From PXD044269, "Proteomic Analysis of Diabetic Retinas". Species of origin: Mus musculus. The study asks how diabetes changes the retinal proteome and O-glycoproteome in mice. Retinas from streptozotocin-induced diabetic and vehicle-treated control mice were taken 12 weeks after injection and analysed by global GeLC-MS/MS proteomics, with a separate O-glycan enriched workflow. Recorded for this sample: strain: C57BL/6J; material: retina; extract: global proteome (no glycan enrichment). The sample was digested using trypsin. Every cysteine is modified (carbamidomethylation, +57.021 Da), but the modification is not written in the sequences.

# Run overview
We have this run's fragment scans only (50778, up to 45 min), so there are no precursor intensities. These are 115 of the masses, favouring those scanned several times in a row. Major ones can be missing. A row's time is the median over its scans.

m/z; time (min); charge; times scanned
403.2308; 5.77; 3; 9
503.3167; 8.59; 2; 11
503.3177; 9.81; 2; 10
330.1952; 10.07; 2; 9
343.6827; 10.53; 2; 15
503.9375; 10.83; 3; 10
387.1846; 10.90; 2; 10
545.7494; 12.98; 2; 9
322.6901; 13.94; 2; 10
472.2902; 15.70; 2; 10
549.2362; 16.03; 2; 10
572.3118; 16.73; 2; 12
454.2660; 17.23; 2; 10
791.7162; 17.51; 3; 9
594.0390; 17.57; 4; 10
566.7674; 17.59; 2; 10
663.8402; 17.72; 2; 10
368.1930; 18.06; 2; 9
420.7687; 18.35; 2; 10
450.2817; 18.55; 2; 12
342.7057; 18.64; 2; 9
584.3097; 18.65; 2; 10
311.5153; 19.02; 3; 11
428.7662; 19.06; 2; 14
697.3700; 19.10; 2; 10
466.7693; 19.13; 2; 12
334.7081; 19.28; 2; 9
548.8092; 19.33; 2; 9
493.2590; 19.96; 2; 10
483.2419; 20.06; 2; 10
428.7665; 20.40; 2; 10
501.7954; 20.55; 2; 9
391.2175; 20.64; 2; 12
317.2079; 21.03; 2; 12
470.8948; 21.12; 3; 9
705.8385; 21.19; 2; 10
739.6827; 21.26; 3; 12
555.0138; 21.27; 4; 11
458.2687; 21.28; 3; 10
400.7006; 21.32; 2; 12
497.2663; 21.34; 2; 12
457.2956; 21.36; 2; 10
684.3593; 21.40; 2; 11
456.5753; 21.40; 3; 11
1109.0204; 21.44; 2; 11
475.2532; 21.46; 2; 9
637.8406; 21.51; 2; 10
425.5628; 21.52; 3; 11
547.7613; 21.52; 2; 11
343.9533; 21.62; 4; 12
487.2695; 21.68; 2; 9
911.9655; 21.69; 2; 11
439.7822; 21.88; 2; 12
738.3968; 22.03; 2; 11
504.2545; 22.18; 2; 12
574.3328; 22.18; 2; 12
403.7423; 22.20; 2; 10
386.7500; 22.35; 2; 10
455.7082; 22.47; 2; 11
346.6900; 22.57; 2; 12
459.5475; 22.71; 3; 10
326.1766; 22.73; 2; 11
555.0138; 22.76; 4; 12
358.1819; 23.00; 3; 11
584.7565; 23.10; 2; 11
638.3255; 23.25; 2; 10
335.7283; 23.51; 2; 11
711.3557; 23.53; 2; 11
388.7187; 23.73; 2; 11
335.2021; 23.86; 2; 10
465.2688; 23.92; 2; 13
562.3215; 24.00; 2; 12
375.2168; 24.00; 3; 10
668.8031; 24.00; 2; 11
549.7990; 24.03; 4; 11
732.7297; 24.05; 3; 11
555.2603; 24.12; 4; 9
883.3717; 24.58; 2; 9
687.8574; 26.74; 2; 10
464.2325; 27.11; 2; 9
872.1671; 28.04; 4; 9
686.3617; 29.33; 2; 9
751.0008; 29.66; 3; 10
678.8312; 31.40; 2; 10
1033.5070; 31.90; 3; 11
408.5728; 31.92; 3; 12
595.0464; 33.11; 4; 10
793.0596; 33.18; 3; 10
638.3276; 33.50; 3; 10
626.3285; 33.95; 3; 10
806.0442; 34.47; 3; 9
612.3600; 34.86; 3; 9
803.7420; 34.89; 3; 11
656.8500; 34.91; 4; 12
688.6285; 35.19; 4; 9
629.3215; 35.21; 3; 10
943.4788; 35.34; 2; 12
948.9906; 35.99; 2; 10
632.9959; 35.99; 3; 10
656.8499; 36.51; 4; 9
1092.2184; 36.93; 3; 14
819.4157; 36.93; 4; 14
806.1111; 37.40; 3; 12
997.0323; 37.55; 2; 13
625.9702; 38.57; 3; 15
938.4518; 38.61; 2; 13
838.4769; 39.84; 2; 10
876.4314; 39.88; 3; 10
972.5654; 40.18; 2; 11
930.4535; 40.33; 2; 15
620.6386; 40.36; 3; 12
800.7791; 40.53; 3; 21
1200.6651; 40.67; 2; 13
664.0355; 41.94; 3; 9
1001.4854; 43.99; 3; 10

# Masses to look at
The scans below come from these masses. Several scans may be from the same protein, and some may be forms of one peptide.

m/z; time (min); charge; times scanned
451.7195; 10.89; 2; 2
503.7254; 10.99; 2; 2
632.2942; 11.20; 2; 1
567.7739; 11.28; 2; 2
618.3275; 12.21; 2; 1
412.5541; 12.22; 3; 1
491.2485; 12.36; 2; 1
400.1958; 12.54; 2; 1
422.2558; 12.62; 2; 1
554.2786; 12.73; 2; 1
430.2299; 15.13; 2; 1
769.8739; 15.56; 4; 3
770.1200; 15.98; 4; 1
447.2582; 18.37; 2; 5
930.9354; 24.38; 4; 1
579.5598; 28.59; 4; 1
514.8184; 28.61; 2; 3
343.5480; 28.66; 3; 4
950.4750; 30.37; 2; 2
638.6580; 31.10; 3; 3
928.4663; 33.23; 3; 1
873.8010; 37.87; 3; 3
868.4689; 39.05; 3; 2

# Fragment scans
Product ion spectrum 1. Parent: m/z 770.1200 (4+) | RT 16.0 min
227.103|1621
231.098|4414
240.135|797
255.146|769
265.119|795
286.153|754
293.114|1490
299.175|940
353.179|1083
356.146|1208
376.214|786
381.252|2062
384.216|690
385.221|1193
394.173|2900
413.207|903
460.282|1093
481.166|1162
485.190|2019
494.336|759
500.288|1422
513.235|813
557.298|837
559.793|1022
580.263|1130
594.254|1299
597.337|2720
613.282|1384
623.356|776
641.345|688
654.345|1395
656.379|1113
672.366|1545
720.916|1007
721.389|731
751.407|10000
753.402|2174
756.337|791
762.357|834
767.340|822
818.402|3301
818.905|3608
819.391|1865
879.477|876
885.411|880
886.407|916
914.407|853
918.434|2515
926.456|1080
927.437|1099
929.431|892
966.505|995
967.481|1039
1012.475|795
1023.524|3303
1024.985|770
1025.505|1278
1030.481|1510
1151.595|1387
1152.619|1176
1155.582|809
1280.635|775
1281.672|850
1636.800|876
Top hit: AKEVENEQ(+0.98)TPVSEPEEEKGSQPGPPVER
Chance of being right: 50%
Could also be: AKEVEN(+0.98)EQTPVSEPEEEKGSQPGPPVER, 45%
These differ only in where the modification sits.
Protein: Band 4.1-like protein 2 (Epb41l2, O70318)
Matched peaks (first sequence): y2-H2O = 286.153, y5++ = 299.175, internal EPE = 356.146, y7++ = 376.214, y3-H2O = 385.221, internal PVSE = 413.207, internal EPEE = 485.190, y4 = 500.288, b5 = 557.298, y5 = 597.337, internal PEEEK = 613.282, y6 = 654.345, y7 = 751.407, y15++ = 818.402, y15++ 13C = 818.905, y8 = 879.477, y17++ = 926.456, b8 = 929.431, y9 = 966.505, y18-NH3++ = 967.481, b9-H2O = 1012.475, y10 = 1023.524, b9 = 1030.481, y11 = 1151.595, y12 = 1280.635

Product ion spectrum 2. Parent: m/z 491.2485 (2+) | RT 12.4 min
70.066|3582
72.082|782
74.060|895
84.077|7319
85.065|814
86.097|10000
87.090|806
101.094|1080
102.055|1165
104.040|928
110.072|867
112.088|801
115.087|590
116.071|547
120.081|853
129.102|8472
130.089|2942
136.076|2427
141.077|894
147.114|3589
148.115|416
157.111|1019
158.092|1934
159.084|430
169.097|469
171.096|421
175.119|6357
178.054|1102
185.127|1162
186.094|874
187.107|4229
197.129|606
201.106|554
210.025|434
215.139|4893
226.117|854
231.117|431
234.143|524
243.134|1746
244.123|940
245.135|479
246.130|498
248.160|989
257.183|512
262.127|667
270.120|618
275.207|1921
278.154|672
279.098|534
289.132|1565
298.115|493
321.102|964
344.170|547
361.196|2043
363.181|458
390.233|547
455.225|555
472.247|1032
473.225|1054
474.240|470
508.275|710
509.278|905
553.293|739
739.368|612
Top hit: LEADYDKK
Chance of being right: 99%
Could also be: none close
Protein: Regulator of nonsense transcripts 1 (Upf1, Q9EPU0)
Matched peaks: Imm-L/I = 86.097, Imm-E = 102.055, y1-H2O = 129.102, Imm-Y = 136.076, y1 = 147.114, y1 13C = 148.115, a2 = 215.139, b2 = 243.134, y2 = 275.207, y3 = 390.233, y4 = 553.293, y6 = 739.368

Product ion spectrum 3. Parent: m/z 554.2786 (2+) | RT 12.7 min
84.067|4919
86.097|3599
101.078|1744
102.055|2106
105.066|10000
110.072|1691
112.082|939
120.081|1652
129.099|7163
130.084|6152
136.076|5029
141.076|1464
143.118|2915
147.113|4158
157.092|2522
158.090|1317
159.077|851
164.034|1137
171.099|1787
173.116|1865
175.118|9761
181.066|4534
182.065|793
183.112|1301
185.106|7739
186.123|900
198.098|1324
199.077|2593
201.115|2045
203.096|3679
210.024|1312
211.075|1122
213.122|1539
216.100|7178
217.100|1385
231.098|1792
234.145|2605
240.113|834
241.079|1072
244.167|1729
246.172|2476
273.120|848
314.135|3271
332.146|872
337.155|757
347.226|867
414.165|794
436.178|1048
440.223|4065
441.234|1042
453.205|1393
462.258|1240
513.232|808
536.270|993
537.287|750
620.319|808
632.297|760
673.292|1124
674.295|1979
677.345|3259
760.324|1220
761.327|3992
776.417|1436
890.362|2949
Top hit: TTEVGSASEVK
Chance of being right: 90%
Could also be: none close
Protein: Band 4.1-like protein 2 (Epb41l2, O70318)
Matched peaks: Imm-E = 102.055, y1-NH3 = 130.084, y1 = 147.113, b3-H2O = 314.135, b3 = 332.146, y4 = 462.258, y6 = 620.319, y7 = 677.345, y8 = 776.417

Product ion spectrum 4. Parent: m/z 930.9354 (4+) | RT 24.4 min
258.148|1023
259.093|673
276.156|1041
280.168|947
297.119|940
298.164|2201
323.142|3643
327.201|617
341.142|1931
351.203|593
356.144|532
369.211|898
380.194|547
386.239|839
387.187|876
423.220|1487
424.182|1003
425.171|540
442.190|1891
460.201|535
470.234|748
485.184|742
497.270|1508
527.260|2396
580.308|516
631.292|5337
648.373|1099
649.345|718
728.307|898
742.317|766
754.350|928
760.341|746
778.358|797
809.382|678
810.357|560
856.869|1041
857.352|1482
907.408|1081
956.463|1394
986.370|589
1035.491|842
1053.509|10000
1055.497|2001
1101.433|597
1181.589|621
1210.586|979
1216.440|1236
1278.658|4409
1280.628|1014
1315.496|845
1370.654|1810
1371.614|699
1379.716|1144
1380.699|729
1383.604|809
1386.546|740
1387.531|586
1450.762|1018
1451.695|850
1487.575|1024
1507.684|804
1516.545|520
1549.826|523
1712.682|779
Top hit: ETQTPVTAQPKEDEEEEDDVATPKPPVEPEEEK
Chance of being right: 90%
Could also be: none close
Protein: Cytoplasmic dynein 1 intermediate chain 2 (Dync1i2, O88487)
Matched peaks: y2-H2O = 258.148, internal EE = 259.093, y2 = 276.156, b3-H2O = 341.142, internal EPE = 356.144, y3-H2O = 387.187, b4-H2O = 442.190, b4 = 460.201, internal PVTAQ = 497.270, y9++ = 527.260, y5 = 631.292, internal PKPPVE = 648.373, y6-H2O = 742.317, y6 = 760.341, b9 = 956.463, b10-H2O = 1035.491, b10 = 1053.509, y28+++ = 1055.497, y10 = 1181.589, y11 = 1278.658, y12 = 1379.716, y13 = 1450.762, y14 = 1549.826

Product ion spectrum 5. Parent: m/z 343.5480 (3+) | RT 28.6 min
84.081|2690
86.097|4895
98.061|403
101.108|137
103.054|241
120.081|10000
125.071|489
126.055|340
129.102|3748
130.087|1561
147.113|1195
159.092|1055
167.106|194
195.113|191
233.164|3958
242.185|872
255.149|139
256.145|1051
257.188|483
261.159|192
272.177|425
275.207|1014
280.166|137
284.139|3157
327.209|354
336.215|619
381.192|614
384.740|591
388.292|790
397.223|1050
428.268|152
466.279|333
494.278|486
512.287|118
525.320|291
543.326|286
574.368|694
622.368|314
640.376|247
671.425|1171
Top hit: FIPPWLKK
Chance of being right: 99%
Could also be: none close
Protein: Band 4.1-like protein 2 (Epb41l2, O70318)
Matched peaks: Imm-K-NH3 = 84.081, Imm-L/I = 86.097, Imm-K = 101.108, Imm-F = 120.081, y1-H2O = 129.102, y1-NH3 = 130.087, y1 = 147.113, Imm-W = 159.092, internal PP = 195.113, a2 = 233.164, internal LK = 242.185, internal PW-CO = 256.145, b2 = 261.159, y2 = 275.207, internal PW = 284.139, y5++ = 336.215, internal PPW = 381.192, y6++ = 384.740, y3 = 388.292, internal PWL = 397.223, internal WLK = 428.268, internal IPPW = 494.278, internal PWLK = 525.320, y4 = 574.368, internal PPWLK = 622.368, y5 = 671.425

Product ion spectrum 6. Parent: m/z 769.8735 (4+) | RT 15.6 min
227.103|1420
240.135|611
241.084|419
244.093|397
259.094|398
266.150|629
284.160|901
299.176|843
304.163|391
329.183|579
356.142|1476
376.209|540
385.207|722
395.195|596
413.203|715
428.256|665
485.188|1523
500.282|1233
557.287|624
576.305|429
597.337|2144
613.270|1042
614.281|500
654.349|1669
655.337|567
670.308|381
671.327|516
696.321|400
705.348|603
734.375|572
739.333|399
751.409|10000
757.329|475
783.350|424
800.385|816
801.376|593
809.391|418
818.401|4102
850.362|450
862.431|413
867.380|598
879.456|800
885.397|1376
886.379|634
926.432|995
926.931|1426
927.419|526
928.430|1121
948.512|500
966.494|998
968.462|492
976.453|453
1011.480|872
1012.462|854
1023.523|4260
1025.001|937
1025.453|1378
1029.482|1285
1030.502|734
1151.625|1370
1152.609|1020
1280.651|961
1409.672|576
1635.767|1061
Top hit: AKEVENEQTPVSEPEEEKGSQPGPPVER
Chance of being right: 99%
Could also be: none close
Protein: Band 4.1-like protein 2 (Epb41l2, O70318)
Matched peaks: internal EP = 227.103, internal EN = 244.093, internal EE = 259.094, internal PVS-H2O = 266.150, internal PVS = 284.160, y5++ = 299.176, y2 = 304.163, b3 = 329.183, internal EPE = 356.142, y7++ = 376.209, internal TPVS = 385.207, internal PVSE = 413.203, b4 = 428.256, internal EPEE = 485.188, y4 = 500.282, b5 = 557.287, y11++ = 576.305, y5 = 597.337, y6 = 654.349, b6 = 671.327, y13++ = 705.348, y7-NH3 = 734.375, y7 = 751.409, b7-NH3 = 783.350, b7 = 800.385, y15-H2O++ = 809.391, y15++ = 818.401, y8-NH3 = 862.431, y8 = 879.456, y17++ = 926.432, y17++ 13C = 926.931, b8 = 928.430, y9 = 966.494, b9-H2O = 1011.480, b9-NH3 = 1012.462, y10 = 1023.523, b9 = 1029.482, y11 = 1151.625, y12 = 1280.651, y15 = 1635.767

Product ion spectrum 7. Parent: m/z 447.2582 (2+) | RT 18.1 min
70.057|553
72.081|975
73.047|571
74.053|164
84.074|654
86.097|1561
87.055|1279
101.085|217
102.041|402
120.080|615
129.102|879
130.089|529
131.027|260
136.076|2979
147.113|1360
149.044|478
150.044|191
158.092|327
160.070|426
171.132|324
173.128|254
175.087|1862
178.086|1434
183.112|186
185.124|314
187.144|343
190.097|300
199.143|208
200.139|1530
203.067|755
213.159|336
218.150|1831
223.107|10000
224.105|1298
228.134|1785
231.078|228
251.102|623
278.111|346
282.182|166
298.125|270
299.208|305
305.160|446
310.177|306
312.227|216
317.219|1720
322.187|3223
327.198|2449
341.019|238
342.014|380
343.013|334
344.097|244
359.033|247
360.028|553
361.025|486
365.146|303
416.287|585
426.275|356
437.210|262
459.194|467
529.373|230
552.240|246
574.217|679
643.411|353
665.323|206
Top hit: SYNLVVAK
Chance of being right: 99%
Could also be: none close
Protein: Band 4.1-like protein 2 (Epb41l2, O70318)
Matched peaks: Imm-V = 72.081, Imm-L/I = 86.097, Imm-N = 87.055, y1-H2O = 129.102, Imm-Y = 136.076, y1 = 147.113, internal VV = 199.143, y2-H2O = 200.139, internal LV = 213.159, y2 = 218.150, a2 = 223.107, internal NL = 228.134, b2 = 251.102, internal YN = 278.111, y3-H2O = 299.208, internal LVV = 312.227, y3 = 317.219, b3 = 365.146, y4 = 416.287, y5 = 529.373, y6 = 643.411

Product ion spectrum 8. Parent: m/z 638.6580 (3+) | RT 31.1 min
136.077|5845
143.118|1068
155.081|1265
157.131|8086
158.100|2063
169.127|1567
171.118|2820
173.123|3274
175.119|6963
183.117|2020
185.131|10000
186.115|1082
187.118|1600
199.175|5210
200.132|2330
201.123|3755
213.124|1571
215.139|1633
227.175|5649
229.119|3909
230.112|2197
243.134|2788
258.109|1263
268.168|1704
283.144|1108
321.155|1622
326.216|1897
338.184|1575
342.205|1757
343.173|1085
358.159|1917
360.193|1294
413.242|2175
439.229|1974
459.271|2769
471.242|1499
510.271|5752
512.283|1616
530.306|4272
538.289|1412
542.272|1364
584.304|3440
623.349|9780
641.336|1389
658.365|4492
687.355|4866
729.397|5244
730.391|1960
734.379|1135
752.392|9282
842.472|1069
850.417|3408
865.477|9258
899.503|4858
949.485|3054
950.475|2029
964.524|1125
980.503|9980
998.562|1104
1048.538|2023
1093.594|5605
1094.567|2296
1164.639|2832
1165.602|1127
Top hit: NE(+14.02)EDATELVGLAQAVNAR
Chance of being right: 80%
Could also be: another sequence or form, 20%
Protein: Ubiquitin-like modifier-activating enzyme 1 (Uba1, Q02053), if the peptide is right
Matched peaks: y1 = 175.119, a2 = 230.112, b2 = 258.109, y3-NH3 = 343.173, y3 = 360.193, y4 = 459.271, y5 = 530.306, y6-NH3 = 641.336, y6 = 658.365, y7 = 729.397, y8 = 842.472, y9 = 899.503, y10 = 998.562

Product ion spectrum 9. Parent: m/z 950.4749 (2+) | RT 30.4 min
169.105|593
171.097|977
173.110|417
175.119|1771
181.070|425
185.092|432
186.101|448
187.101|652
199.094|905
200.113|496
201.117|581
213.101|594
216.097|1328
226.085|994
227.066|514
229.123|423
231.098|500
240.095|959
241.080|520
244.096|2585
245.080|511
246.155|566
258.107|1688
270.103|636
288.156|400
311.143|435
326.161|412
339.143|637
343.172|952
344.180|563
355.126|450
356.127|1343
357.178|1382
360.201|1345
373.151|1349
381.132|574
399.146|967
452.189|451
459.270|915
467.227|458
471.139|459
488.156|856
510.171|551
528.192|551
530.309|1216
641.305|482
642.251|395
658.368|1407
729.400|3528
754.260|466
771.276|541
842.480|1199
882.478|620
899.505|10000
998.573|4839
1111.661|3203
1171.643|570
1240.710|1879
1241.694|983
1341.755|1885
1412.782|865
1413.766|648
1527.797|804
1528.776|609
Top hit: NEEDATELVGLAQAVNAR
Chance of being right: 99%
Could also be: none close
Protein: Ubiquitin-like modifier-activating enzyme 1 (Uba1, Q02053)
Matched peaks: y1 = 175.119, a2 = 216.097, b2-H2O = 226.085, b2-NH3 = 227.066, internal TE = 231.098, b2 = 244.096, y2 = 246.155, y3-NH3 = 343.172, internal TEL = 344.180, b3-H2O = 355.126, y3 = 360.201, y4 = 459.270, b4-NH3 = 471.139, b4 = 488.156, y5 = 530.309, y6 = 658.368, y7 = 729.400, b7-H2O = 771.276, y8 = 842.480, y9-NH3 = 882.478, y9 = 899.505, y10 = 998.573, y11 = 1111.661, y12 = 1240.710, y13 = 1341.755, y14 = 1412.782, y15 = 1527.797

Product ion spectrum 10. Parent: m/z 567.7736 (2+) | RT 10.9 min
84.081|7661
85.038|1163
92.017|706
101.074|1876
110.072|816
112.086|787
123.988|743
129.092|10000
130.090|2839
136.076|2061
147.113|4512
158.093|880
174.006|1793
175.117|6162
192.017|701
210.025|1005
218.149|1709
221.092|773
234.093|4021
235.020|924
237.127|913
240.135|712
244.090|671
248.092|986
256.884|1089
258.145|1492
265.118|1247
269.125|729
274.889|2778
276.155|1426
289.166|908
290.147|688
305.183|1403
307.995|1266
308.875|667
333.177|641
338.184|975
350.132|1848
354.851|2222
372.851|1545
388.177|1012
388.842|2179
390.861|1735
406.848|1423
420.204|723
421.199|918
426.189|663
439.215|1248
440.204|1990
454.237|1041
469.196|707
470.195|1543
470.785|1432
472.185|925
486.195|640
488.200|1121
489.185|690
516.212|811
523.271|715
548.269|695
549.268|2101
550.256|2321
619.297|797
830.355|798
Top hit: KGSDQAGADASK
Chance of being right: 90%
Could also be: none close
Protein: Band 4.1-like protein 2 (Epb41l2, O70318)
Matched peaks: Imm-K-NH3 = 84.081, y1 = 147.113, y3 = 305.183, b4 = 388.177, y4 = 420.204, b11-NH3++ = 486.195, y6 = 548.269, y7 = 619.297, b9 = 830.355

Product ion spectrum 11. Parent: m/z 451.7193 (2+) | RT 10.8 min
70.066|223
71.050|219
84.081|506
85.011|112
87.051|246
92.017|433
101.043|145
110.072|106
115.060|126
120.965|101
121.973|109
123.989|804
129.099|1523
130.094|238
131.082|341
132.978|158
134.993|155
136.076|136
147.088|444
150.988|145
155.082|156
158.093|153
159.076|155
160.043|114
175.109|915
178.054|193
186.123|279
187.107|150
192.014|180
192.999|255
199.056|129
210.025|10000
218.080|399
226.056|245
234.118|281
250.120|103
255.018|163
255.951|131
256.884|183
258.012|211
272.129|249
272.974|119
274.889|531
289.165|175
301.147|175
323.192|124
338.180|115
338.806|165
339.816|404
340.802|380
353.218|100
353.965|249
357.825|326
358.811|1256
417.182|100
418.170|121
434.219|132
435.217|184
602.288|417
Top hit: GKDPSENR
Chance of being right: 85%
Could also be: another sequence or form, 15%
Protein: Band 4.1-like protein 2 (Epb41l2, O70318)
Matched peaks: Imm-P = 70.066, Imm-K-NH3 = 84.081, y1-NH3 = 158.093, b2 = 186.123, b5-H2O++ = 234.118, y2 = 289.165, b3 = 301.147, y5 = 602.288

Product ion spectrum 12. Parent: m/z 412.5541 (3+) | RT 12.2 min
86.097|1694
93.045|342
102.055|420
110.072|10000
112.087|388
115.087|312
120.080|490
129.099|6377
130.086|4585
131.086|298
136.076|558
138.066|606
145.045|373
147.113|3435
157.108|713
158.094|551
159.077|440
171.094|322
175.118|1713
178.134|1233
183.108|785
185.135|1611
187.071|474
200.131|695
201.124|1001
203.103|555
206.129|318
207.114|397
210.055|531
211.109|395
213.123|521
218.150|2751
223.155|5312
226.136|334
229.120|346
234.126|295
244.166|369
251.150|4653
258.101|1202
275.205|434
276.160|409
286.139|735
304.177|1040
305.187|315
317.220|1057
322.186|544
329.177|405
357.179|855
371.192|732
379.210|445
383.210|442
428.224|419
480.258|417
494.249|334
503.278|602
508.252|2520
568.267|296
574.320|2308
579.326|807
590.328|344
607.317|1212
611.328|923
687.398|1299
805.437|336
Top hit: TTEVGSASEVKK
Chance of being right: 90%
Could also be: none close
Protein: Band 4.1-like protein 2 (Epb41l2, O70318)
Matched peaks: Imm-E = 102.055, y1-NH3 = 130.086, y1 = 147.113, b2 = 203.103, y2 = 275.205, y6-H2O++ = 322.186, y8 = 805.437

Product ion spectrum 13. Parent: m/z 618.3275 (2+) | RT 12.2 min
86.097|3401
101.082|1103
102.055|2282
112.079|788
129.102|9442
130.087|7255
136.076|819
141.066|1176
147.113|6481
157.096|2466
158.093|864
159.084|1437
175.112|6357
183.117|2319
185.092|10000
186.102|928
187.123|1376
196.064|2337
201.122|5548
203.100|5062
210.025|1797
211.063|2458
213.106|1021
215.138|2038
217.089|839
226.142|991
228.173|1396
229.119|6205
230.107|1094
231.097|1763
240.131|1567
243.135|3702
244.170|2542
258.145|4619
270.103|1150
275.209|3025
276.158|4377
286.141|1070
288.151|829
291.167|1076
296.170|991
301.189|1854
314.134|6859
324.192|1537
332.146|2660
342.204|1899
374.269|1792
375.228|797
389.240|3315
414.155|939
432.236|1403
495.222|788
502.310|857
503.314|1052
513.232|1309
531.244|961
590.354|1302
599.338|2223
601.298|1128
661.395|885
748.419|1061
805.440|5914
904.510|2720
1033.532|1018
Same neutral mass as scan 12, in a different charge state and at about the same time. Recurring here: scan 12's b2, y1, y2 and y8.
Top hit: TTEVGSASEVKK
Chance of being right: 99%
Could also be: none close
Protein: Band 4.1-like protein 2 (Epb41l2, O70318)
Matched peaks: Imm-E = 102.055, y1-H2O = 129.102, y1-NH3 = 130.087, y1 = 147.113, b2-H2O = 185.092, b2 = 203.100, y2 = 275.209, internal EVG = 286.141, b3-H2O = 314.134, b3 = 332.146, y3 = 374.269, y4 = 503.314, y5 = 590.354, y6 = 661.395, y7 = 748.419, y8 = 805.440, y9 = 904.510

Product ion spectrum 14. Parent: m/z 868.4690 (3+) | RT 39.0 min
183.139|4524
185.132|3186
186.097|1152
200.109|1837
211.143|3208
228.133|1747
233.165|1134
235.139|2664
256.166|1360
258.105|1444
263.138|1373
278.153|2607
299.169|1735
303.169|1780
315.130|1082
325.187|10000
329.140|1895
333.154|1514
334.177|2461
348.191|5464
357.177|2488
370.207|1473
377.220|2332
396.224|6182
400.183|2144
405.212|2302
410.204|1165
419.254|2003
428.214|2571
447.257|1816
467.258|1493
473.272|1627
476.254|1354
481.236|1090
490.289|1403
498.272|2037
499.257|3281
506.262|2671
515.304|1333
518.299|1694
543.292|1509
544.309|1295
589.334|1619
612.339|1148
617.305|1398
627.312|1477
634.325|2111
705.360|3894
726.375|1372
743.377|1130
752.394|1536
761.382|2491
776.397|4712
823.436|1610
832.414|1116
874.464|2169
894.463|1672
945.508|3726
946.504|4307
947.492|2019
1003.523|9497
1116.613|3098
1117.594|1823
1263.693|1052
Top hit: LAYVAAGDLAPINAFIGGLAAQEVMK
Chance of being right: 99%
Could also be: none close
Protein: Ubiquitin-like modifier-activating enzyme 1 (Uba1, Q02053)
Matched peaks: b2 = 185.132, internal PI = 211.143, internal IN = 228.133, internal LAA = 256.166, internal YV = 263.138, y2 = 278.153, internal INA = 299.169, internal AAGD = 315.130, internal PIN = 325.187, internal NAF = 333.154, internal AYV = 334.177, b3 = 348.191, internal QEV = 357.177, y3 = 377.220, internal APIN = 396.224, internal AAQE = 400.183, internal AYVA = 405.212, internal AQEV = 428.214, b4 = 447.257, y4 = 506.262, b5 = 518.299, internal PINAF = 543.292, b6 = 589.334, y5-NH3 = 617.305, y5 = 634.325, y6 = 705.360, b8-H2O = 743.377, b8 = 761.382, y7 = 776.397, b9 = 874.464, b10 = 945.508, y9 = 946.504, y10 = 1003.523, y11 = 1116.613, y12 = 1263.693

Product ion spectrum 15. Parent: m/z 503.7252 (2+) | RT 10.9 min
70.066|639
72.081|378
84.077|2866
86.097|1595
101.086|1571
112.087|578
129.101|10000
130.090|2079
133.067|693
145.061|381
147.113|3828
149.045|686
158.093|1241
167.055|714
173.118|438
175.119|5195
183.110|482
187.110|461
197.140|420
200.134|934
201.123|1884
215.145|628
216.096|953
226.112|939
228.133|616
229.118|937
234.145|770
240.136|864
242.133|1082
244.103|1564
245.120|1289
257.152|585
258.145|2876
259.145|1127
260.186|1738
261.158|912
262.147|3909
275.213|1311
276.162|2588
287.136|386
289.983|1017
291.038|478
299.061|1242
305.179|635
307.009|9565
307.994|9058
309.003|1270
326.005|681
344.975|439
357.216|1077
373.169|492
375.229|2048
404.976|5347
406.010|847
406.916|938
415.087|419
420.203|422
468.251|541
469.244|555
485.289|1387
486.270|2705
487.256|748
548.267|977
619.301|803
Relative to scan 10, this peptide measures about 128.10 Da lighter. Recurring here: scan 10's y1, y3, y6 and y7.
Top hit: GSDQAGADASK
Chance of being right: 90%
Could also be: none close
Protein: Band 4.1-like protein 2 (Epb41l2, O70318)
Matched peaks: y1-H2O = 129.101, b2 = 145.061, y1 = 147.113, y2 = 234.145, y3 = 305.179, y6 = 548.267, y7 = 619.301

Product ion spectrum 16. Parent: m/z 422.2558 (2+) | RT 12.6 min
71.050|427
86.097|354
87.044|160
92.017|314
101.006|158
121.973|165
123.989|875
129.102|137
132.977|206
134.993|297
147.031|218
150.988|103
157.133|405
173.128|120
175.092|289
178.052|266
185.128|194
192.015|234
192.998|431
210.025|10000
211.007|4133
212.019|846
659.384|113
Top hit: ALAVEGKR
Chance of being right: 60%
Could also be: another sequence or form, 40%
Protein: Spectrin beta chain, non-erythrocytic 1 (Sptbn1, Q62261), if the peptide is right
Matched peaks: Imm-L/I = 86.097, a2 = 157.133, b2 = 185.128, y6 = 659.384

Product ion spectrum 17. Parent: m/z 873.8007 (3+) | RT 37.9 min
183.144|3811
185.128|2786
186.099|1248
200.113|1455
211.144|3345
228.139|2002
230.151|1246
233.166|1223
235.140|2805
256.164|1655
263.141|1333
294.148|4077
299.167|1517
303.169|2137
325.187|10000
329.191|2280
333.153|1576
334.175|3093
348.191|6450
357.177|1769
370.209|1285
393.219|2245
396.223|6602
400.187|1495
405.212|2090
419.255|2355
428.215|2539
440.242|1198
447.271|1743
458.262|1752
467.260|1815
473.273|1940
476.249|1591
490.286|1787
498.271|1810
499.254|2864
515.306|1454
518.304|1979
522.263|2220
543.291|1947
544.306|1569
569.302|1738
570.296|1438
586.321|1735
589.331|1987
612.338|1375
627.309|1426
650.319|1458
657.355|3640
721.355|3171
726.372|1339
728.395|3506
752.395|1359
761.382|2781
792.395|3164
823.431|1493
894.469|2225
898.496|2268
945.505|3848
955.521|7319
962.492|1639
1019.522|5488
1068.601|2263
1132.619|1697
Against scan 14, this peptide measures about 16.00 Da heavier. The peaks in common include that scan's b2, b3, b5, b6, b8 and b10. Shifted by that mass: scan 14's y2 to 294.148, y3 to 393.219, y4 to 522.263, y5 to 650.319, y6 to 721.355.
Top hit: LAYVAAGDLAPINAFIGGLAAQEVM(+15.99)K
Chance of being right: 99%
Could also be: none close
Protein: Ubiquitin-like modifier-activating enzyme 1 (Uba1, Q02053)
Matched peaks: b2 = 185.128, y2-CH4SO = 230.151, internal LAA = 256.164, y2 = 294.148, internal PIN = 325.187, internal NAF = 333.153, internal AYV = 334.175, b3 = 348.191, internal QEV = 357.177, y3 = 393.219, internal APIN = 396.223, internal AYVA = 405.212, internal AQEV = 428.215, y4-CH4SO = 458.262, b5 = 518.304, y4 = 522.263, internal PINAF = 543.291, y5-CH4SO = 586.321, b6 = 589.331, y5 = 650.319, y6-CH4SO = 657.355, y6 = 721.355, y7-CH4SO = 728.395, b8 = 761.382, y7 = 792.395, y9-CH4SO = 898.496, b10 = 945.505, y10-CH4SO = 955.521, y9 = 962.492, y10 = 1019.522, y11-CH4SO = 1068.601, y11 = 1132.619

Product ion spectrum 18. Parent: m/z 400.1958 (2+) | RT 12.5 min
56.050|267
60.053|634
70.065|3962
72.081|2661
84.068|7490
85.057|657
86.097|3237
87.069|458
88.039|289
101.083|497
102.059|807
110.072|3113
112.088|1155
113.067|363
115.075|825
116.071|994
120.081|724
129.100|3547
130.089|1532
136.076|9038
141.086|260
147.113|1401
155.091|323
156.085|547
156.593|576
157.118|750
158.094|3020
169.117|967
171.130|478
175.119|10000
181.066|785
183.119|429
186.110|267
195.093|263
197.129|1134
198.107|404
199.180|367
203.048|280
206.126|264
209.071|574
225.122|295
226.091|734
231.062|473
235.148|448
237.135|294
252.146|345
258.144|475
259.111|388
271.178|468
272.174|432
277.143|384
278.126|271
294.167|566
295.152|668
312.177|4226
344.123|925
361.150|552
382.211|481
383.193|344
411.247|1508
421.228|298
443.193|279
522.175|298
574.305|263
Top hit: unidentified

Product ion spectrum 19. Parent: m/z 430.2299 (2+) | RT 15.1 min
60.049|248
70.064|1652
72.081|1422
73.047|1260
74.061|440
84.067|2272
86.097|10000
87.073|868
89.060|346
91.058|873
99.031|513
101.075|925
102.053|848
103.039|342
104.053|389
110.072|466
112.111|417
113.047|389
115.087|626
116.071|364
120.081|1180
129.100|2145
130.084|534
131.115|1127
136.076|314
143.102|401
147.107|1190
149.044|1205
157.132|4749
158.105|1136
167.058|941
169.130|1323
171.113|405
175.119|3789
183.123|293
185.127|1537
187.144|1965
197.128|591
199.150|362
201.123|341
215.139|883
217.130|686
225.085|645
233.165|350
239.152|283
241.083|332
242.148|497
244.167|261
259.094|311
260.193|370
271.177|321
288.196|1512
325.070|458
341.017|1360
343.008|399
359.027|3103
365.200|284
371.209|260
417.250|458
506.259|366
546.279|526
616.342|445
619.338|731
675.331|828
Top hit: ALEEEIR
Chance of being right: 60%
Could also be: another sequence or form, 40%
Matched peaks: Imm-L/I = 86.097, a2 = 157.132, y1 = 175.119, b2 = 185.127, y2-NH3 = 271.177, y3 = 417.250, y4 = 546.279, y5 = 675.331

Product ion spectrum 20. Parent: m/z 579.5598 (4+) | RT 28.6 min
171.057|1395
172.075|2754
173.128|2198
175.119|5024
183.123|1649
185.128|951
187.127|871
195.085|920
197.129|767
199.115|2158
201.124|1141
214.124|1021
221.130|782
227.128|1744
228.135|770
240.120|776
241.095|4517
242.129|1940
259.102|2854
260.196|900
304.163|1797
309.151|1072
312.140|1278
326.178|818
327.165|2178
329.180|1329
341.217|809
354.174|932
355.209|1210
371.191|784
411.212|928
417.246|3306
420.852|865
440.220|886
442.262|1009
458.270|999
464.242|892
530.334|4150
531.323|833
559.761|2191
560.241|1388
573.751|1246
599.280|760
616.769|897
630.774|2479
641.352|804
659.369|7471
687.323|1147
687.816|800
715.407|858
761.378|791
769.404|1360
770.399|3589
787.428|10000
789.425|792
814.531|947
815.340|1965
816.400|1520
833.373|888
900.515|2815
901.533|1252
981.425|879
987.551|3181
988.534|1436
Top hit: no reliable match

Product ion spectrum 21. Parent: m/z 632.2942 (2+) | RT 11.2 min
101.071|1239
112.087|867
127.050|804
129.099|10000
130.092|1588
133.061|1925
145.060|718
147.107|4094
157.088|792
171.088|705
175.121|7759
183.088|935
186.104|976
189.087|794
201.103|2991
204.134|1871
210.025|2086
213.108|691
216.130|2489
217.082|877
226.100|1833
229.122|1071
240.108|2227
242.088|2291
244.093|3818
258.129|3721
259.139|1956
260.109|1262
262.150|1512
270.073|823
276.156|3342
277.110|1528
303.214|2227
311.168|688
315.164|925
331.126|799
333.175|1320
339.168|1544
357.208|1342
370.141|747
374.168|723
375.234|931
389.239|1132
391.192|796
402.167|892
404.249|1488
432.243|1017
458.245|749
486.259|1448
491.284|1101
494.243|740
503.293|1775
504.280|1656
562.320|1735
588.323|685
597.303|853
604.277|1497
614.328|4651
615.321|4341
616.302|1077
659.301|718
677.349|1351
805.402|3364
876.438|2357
Relative to scan 15, this peptide measures about 257.14 Da heavier. The peaks in common include that scan's b2. Moved by the same mass: scan 15's y1 to 404.249 (y3 here), y2 to 491.284 (y4 here), y3 to 562.320 (y5 here), y6 to 805.402 (y8 here), y7 to 876.438 (y9 here).
Top hit: GSDQAGADASKEK
Chance of being right: 99%
Could also be: none close
Protein: Band 4.1-like protein 2 (Epb41l2, O70318)
Matched peaks: Imm-Q = 101.071, b2-H2O = 127.050, b2 = 145.060, y2 = 276.156, b4-H2O = 370.141, y3 = 404.249, y4 = 491.284, y10-NH3++ = 494.243, y5 = 562.320, y6 = 677.349, y8 = 805.402, y9 = 876.438

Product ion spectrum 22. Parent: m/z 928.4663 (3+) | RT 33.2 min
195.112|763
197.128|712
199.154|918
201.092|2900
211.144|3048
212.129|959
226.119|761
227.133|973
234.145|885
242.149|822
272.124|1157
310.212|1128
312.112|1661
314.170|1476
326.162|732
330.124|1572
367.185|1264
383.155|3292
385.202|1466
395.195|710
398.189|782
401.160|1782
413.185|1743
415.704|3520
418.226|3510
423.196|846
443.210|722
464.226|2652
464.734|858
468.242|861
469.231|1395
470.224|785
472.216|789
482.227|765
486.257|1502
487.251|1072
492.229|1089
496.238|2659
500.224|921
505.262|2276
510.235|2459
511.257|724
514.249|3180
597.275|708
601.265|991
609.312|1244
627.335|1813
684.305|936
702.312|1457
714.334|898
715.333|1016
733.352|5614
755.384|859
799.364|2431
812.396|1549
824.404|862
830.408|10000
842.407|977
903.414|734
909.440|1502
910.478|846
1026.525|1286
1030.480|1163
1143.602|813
Top hit: EAEALLQSMGLTTDSPIVPPPMSPSSK
Chance of being right: 99%
Could also be: none close
Protein: Cytoplasmic dynein 1 intermediate chain 2 (Dync1i2, O88487)
Matched peaks: internal PP = 195.112, internal VP = 197.128, internal PI = 211.144, y2 = 234.145, internal LQ = 242.149, internal AEA = 272.124, internal PIV = 310.212, internal EAL = 314.170, b3 = 330.124, y7++ = 367.185, b4-H2O = 383.155, b4 = 401.160, internal PPMS = 413.185, y8++ = 415.704, y4 = 418.226, y9++ = 464.226, a5 = 486.257, y5-H2O = 487.251, b5-H2O = 496.238, y5 = 505.262, internal PPPMS = 510.235, b5 = 514.249, b6 = 627.335, y7-H2O = 715.333, y7 = 733.352, b7 = 755.384, y8-H2O = 812.396, b8-H2O = 824.404, y8 = 830.408, y9-H2O = 909.440, y10 = 1026.525, b10 = 1030.480

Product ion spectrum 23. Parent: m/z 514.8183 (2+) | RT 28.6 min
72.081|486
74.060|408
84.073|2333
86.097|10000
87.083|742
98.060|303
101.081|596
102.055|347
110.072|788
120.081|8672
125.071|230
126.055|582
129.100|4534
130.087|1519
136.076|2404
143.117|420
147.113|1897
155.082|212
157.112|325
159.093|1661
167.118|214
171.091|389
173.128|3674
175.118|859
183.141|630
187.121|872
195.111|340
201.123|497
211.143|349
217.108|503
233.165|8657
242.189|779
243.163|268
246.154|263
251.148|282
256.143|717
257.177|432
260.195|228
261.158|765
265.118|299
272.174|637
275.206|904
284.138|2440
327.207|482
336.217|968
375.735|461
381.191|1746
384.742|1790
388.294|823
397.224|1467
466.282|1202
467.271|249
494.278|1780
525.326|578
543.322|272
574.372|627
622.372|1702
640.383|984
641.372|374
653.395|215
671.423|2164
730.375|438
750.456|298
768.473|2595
The same neutral mass as scan 5, at another charge and at about the same time. The peaks in common include scan 5's b2, y1, y2, y3, y4, y5, y5++ and y6++.
Top hit: FIPPWLKK
Chance of being right: 99%
Could also be: none close
Protein: Band 4.1-like protein 2 (Epb41l2, O70318)
Matched peaks: Imm-L/I = 86.097, Imm-F = 120.081, y1-NH3 = 130.087, y1 = 147.113, Imm-W = 159.093, internal PP-CO = 167.118, internal PP = 195.111, internal IP = 211.143, a2 = 233.165, internal PW-CO = 256.143, b2 = 261.158, y2 = 275.206, internal PW = 284.138, y5++ = 336.217, internal PPW = 381.191, y6++ = 384.742, y3 = 388.294, internal PWL = 397.224, internal IPPW = 494.278, y4 = 574.372, internal PPWLK = 622.372, y5 = 671.423, y6 = 768.473

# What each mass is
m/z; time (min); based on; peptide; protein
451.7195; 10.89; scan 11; GKDPSENR; Epb41l2
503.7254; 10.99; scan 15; GSDQAGADASK; Epb41l2
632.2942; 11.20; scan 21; GSDQAGADASKEK; Epb41l2
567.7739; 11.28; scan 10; KGSDQAGADASK; Epb41l2
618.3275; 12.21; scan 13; TTEVGSASEVKK; Epb41l2
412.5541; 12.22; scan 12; TTEVGSASEVKK; Epb41l2
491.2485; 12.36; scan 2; LEADYDKK; Upf1
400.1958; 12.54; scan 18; unknown; -
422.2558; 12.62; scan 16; ALAVEGKR (uncertain); Sptbn1, if the peptide is right
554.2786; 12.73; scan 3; TTEVGSASEVK; Epb41l2
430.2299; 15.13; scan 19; ALEEEIR (uncertain); -
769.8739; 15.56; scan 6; AKEVENEQTPVSEPEEEKGSQPGPPVER; Epb41l2
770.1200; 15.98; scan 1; AKEVENEQ(+0.98)TPVSEPEEEKGSQPGPPVER (site uncertain); Epb41l2
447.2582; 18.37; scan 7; SYNLVVAK; Epb41l2
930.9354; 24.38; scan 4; ETQTPVTAQPKEDEEEEDDVATPKPPVEPEEEK; Dync1i2
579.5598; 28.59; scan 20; unknown; -
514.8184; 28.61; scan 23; FIPPWLKK; Epb41l2
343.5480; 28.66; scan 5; FIPPWLKK; Epb41l2
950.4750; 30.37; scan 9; NEEDATELVGLAQAVNAR; Uba1
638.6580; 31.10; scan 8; NE(+14.02)EDATELVGLAQAVNAR (uncertain); Uba1, if the peptide is right
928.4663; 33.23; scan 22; EAEALLQSMGLTTDSPIVPPPMSPSSK; Dync1i2
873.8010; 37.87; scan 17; LAYVAAGDLAPINAFIGGLAAQEVM(+15.99)K; Uba1
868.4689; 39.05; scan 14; LAYVAAGDLAPINAFIGGLAAQEVMK; Uba1

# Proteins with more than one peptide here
- Scans 1, 3, 5, 6, 7, 10, 11, 12, 13, 15, 21 and 23: 9 peptides of Band 4.1-like protein 2 (Epb41l2, O70318). These scans cover residues 2-54, 64-71, 76-83 and 86-93 of its 988 residues.
- Scans 4 and 22: 2 peptides of Cytoplasmic dynein 1 intermediate chain 2 (Dync1i2, O88487). These scans cover residues 59-85 and 133-165 of its 612 residues.
- Scans 9, 14 and 17: 2 peptides of Ubiquitin-like modifier-activating enzyme 1 (Uba1, Q02053). These scans cover residues 351-368 and 386-411 of its 1058 residues. Scan 8 may belong here too.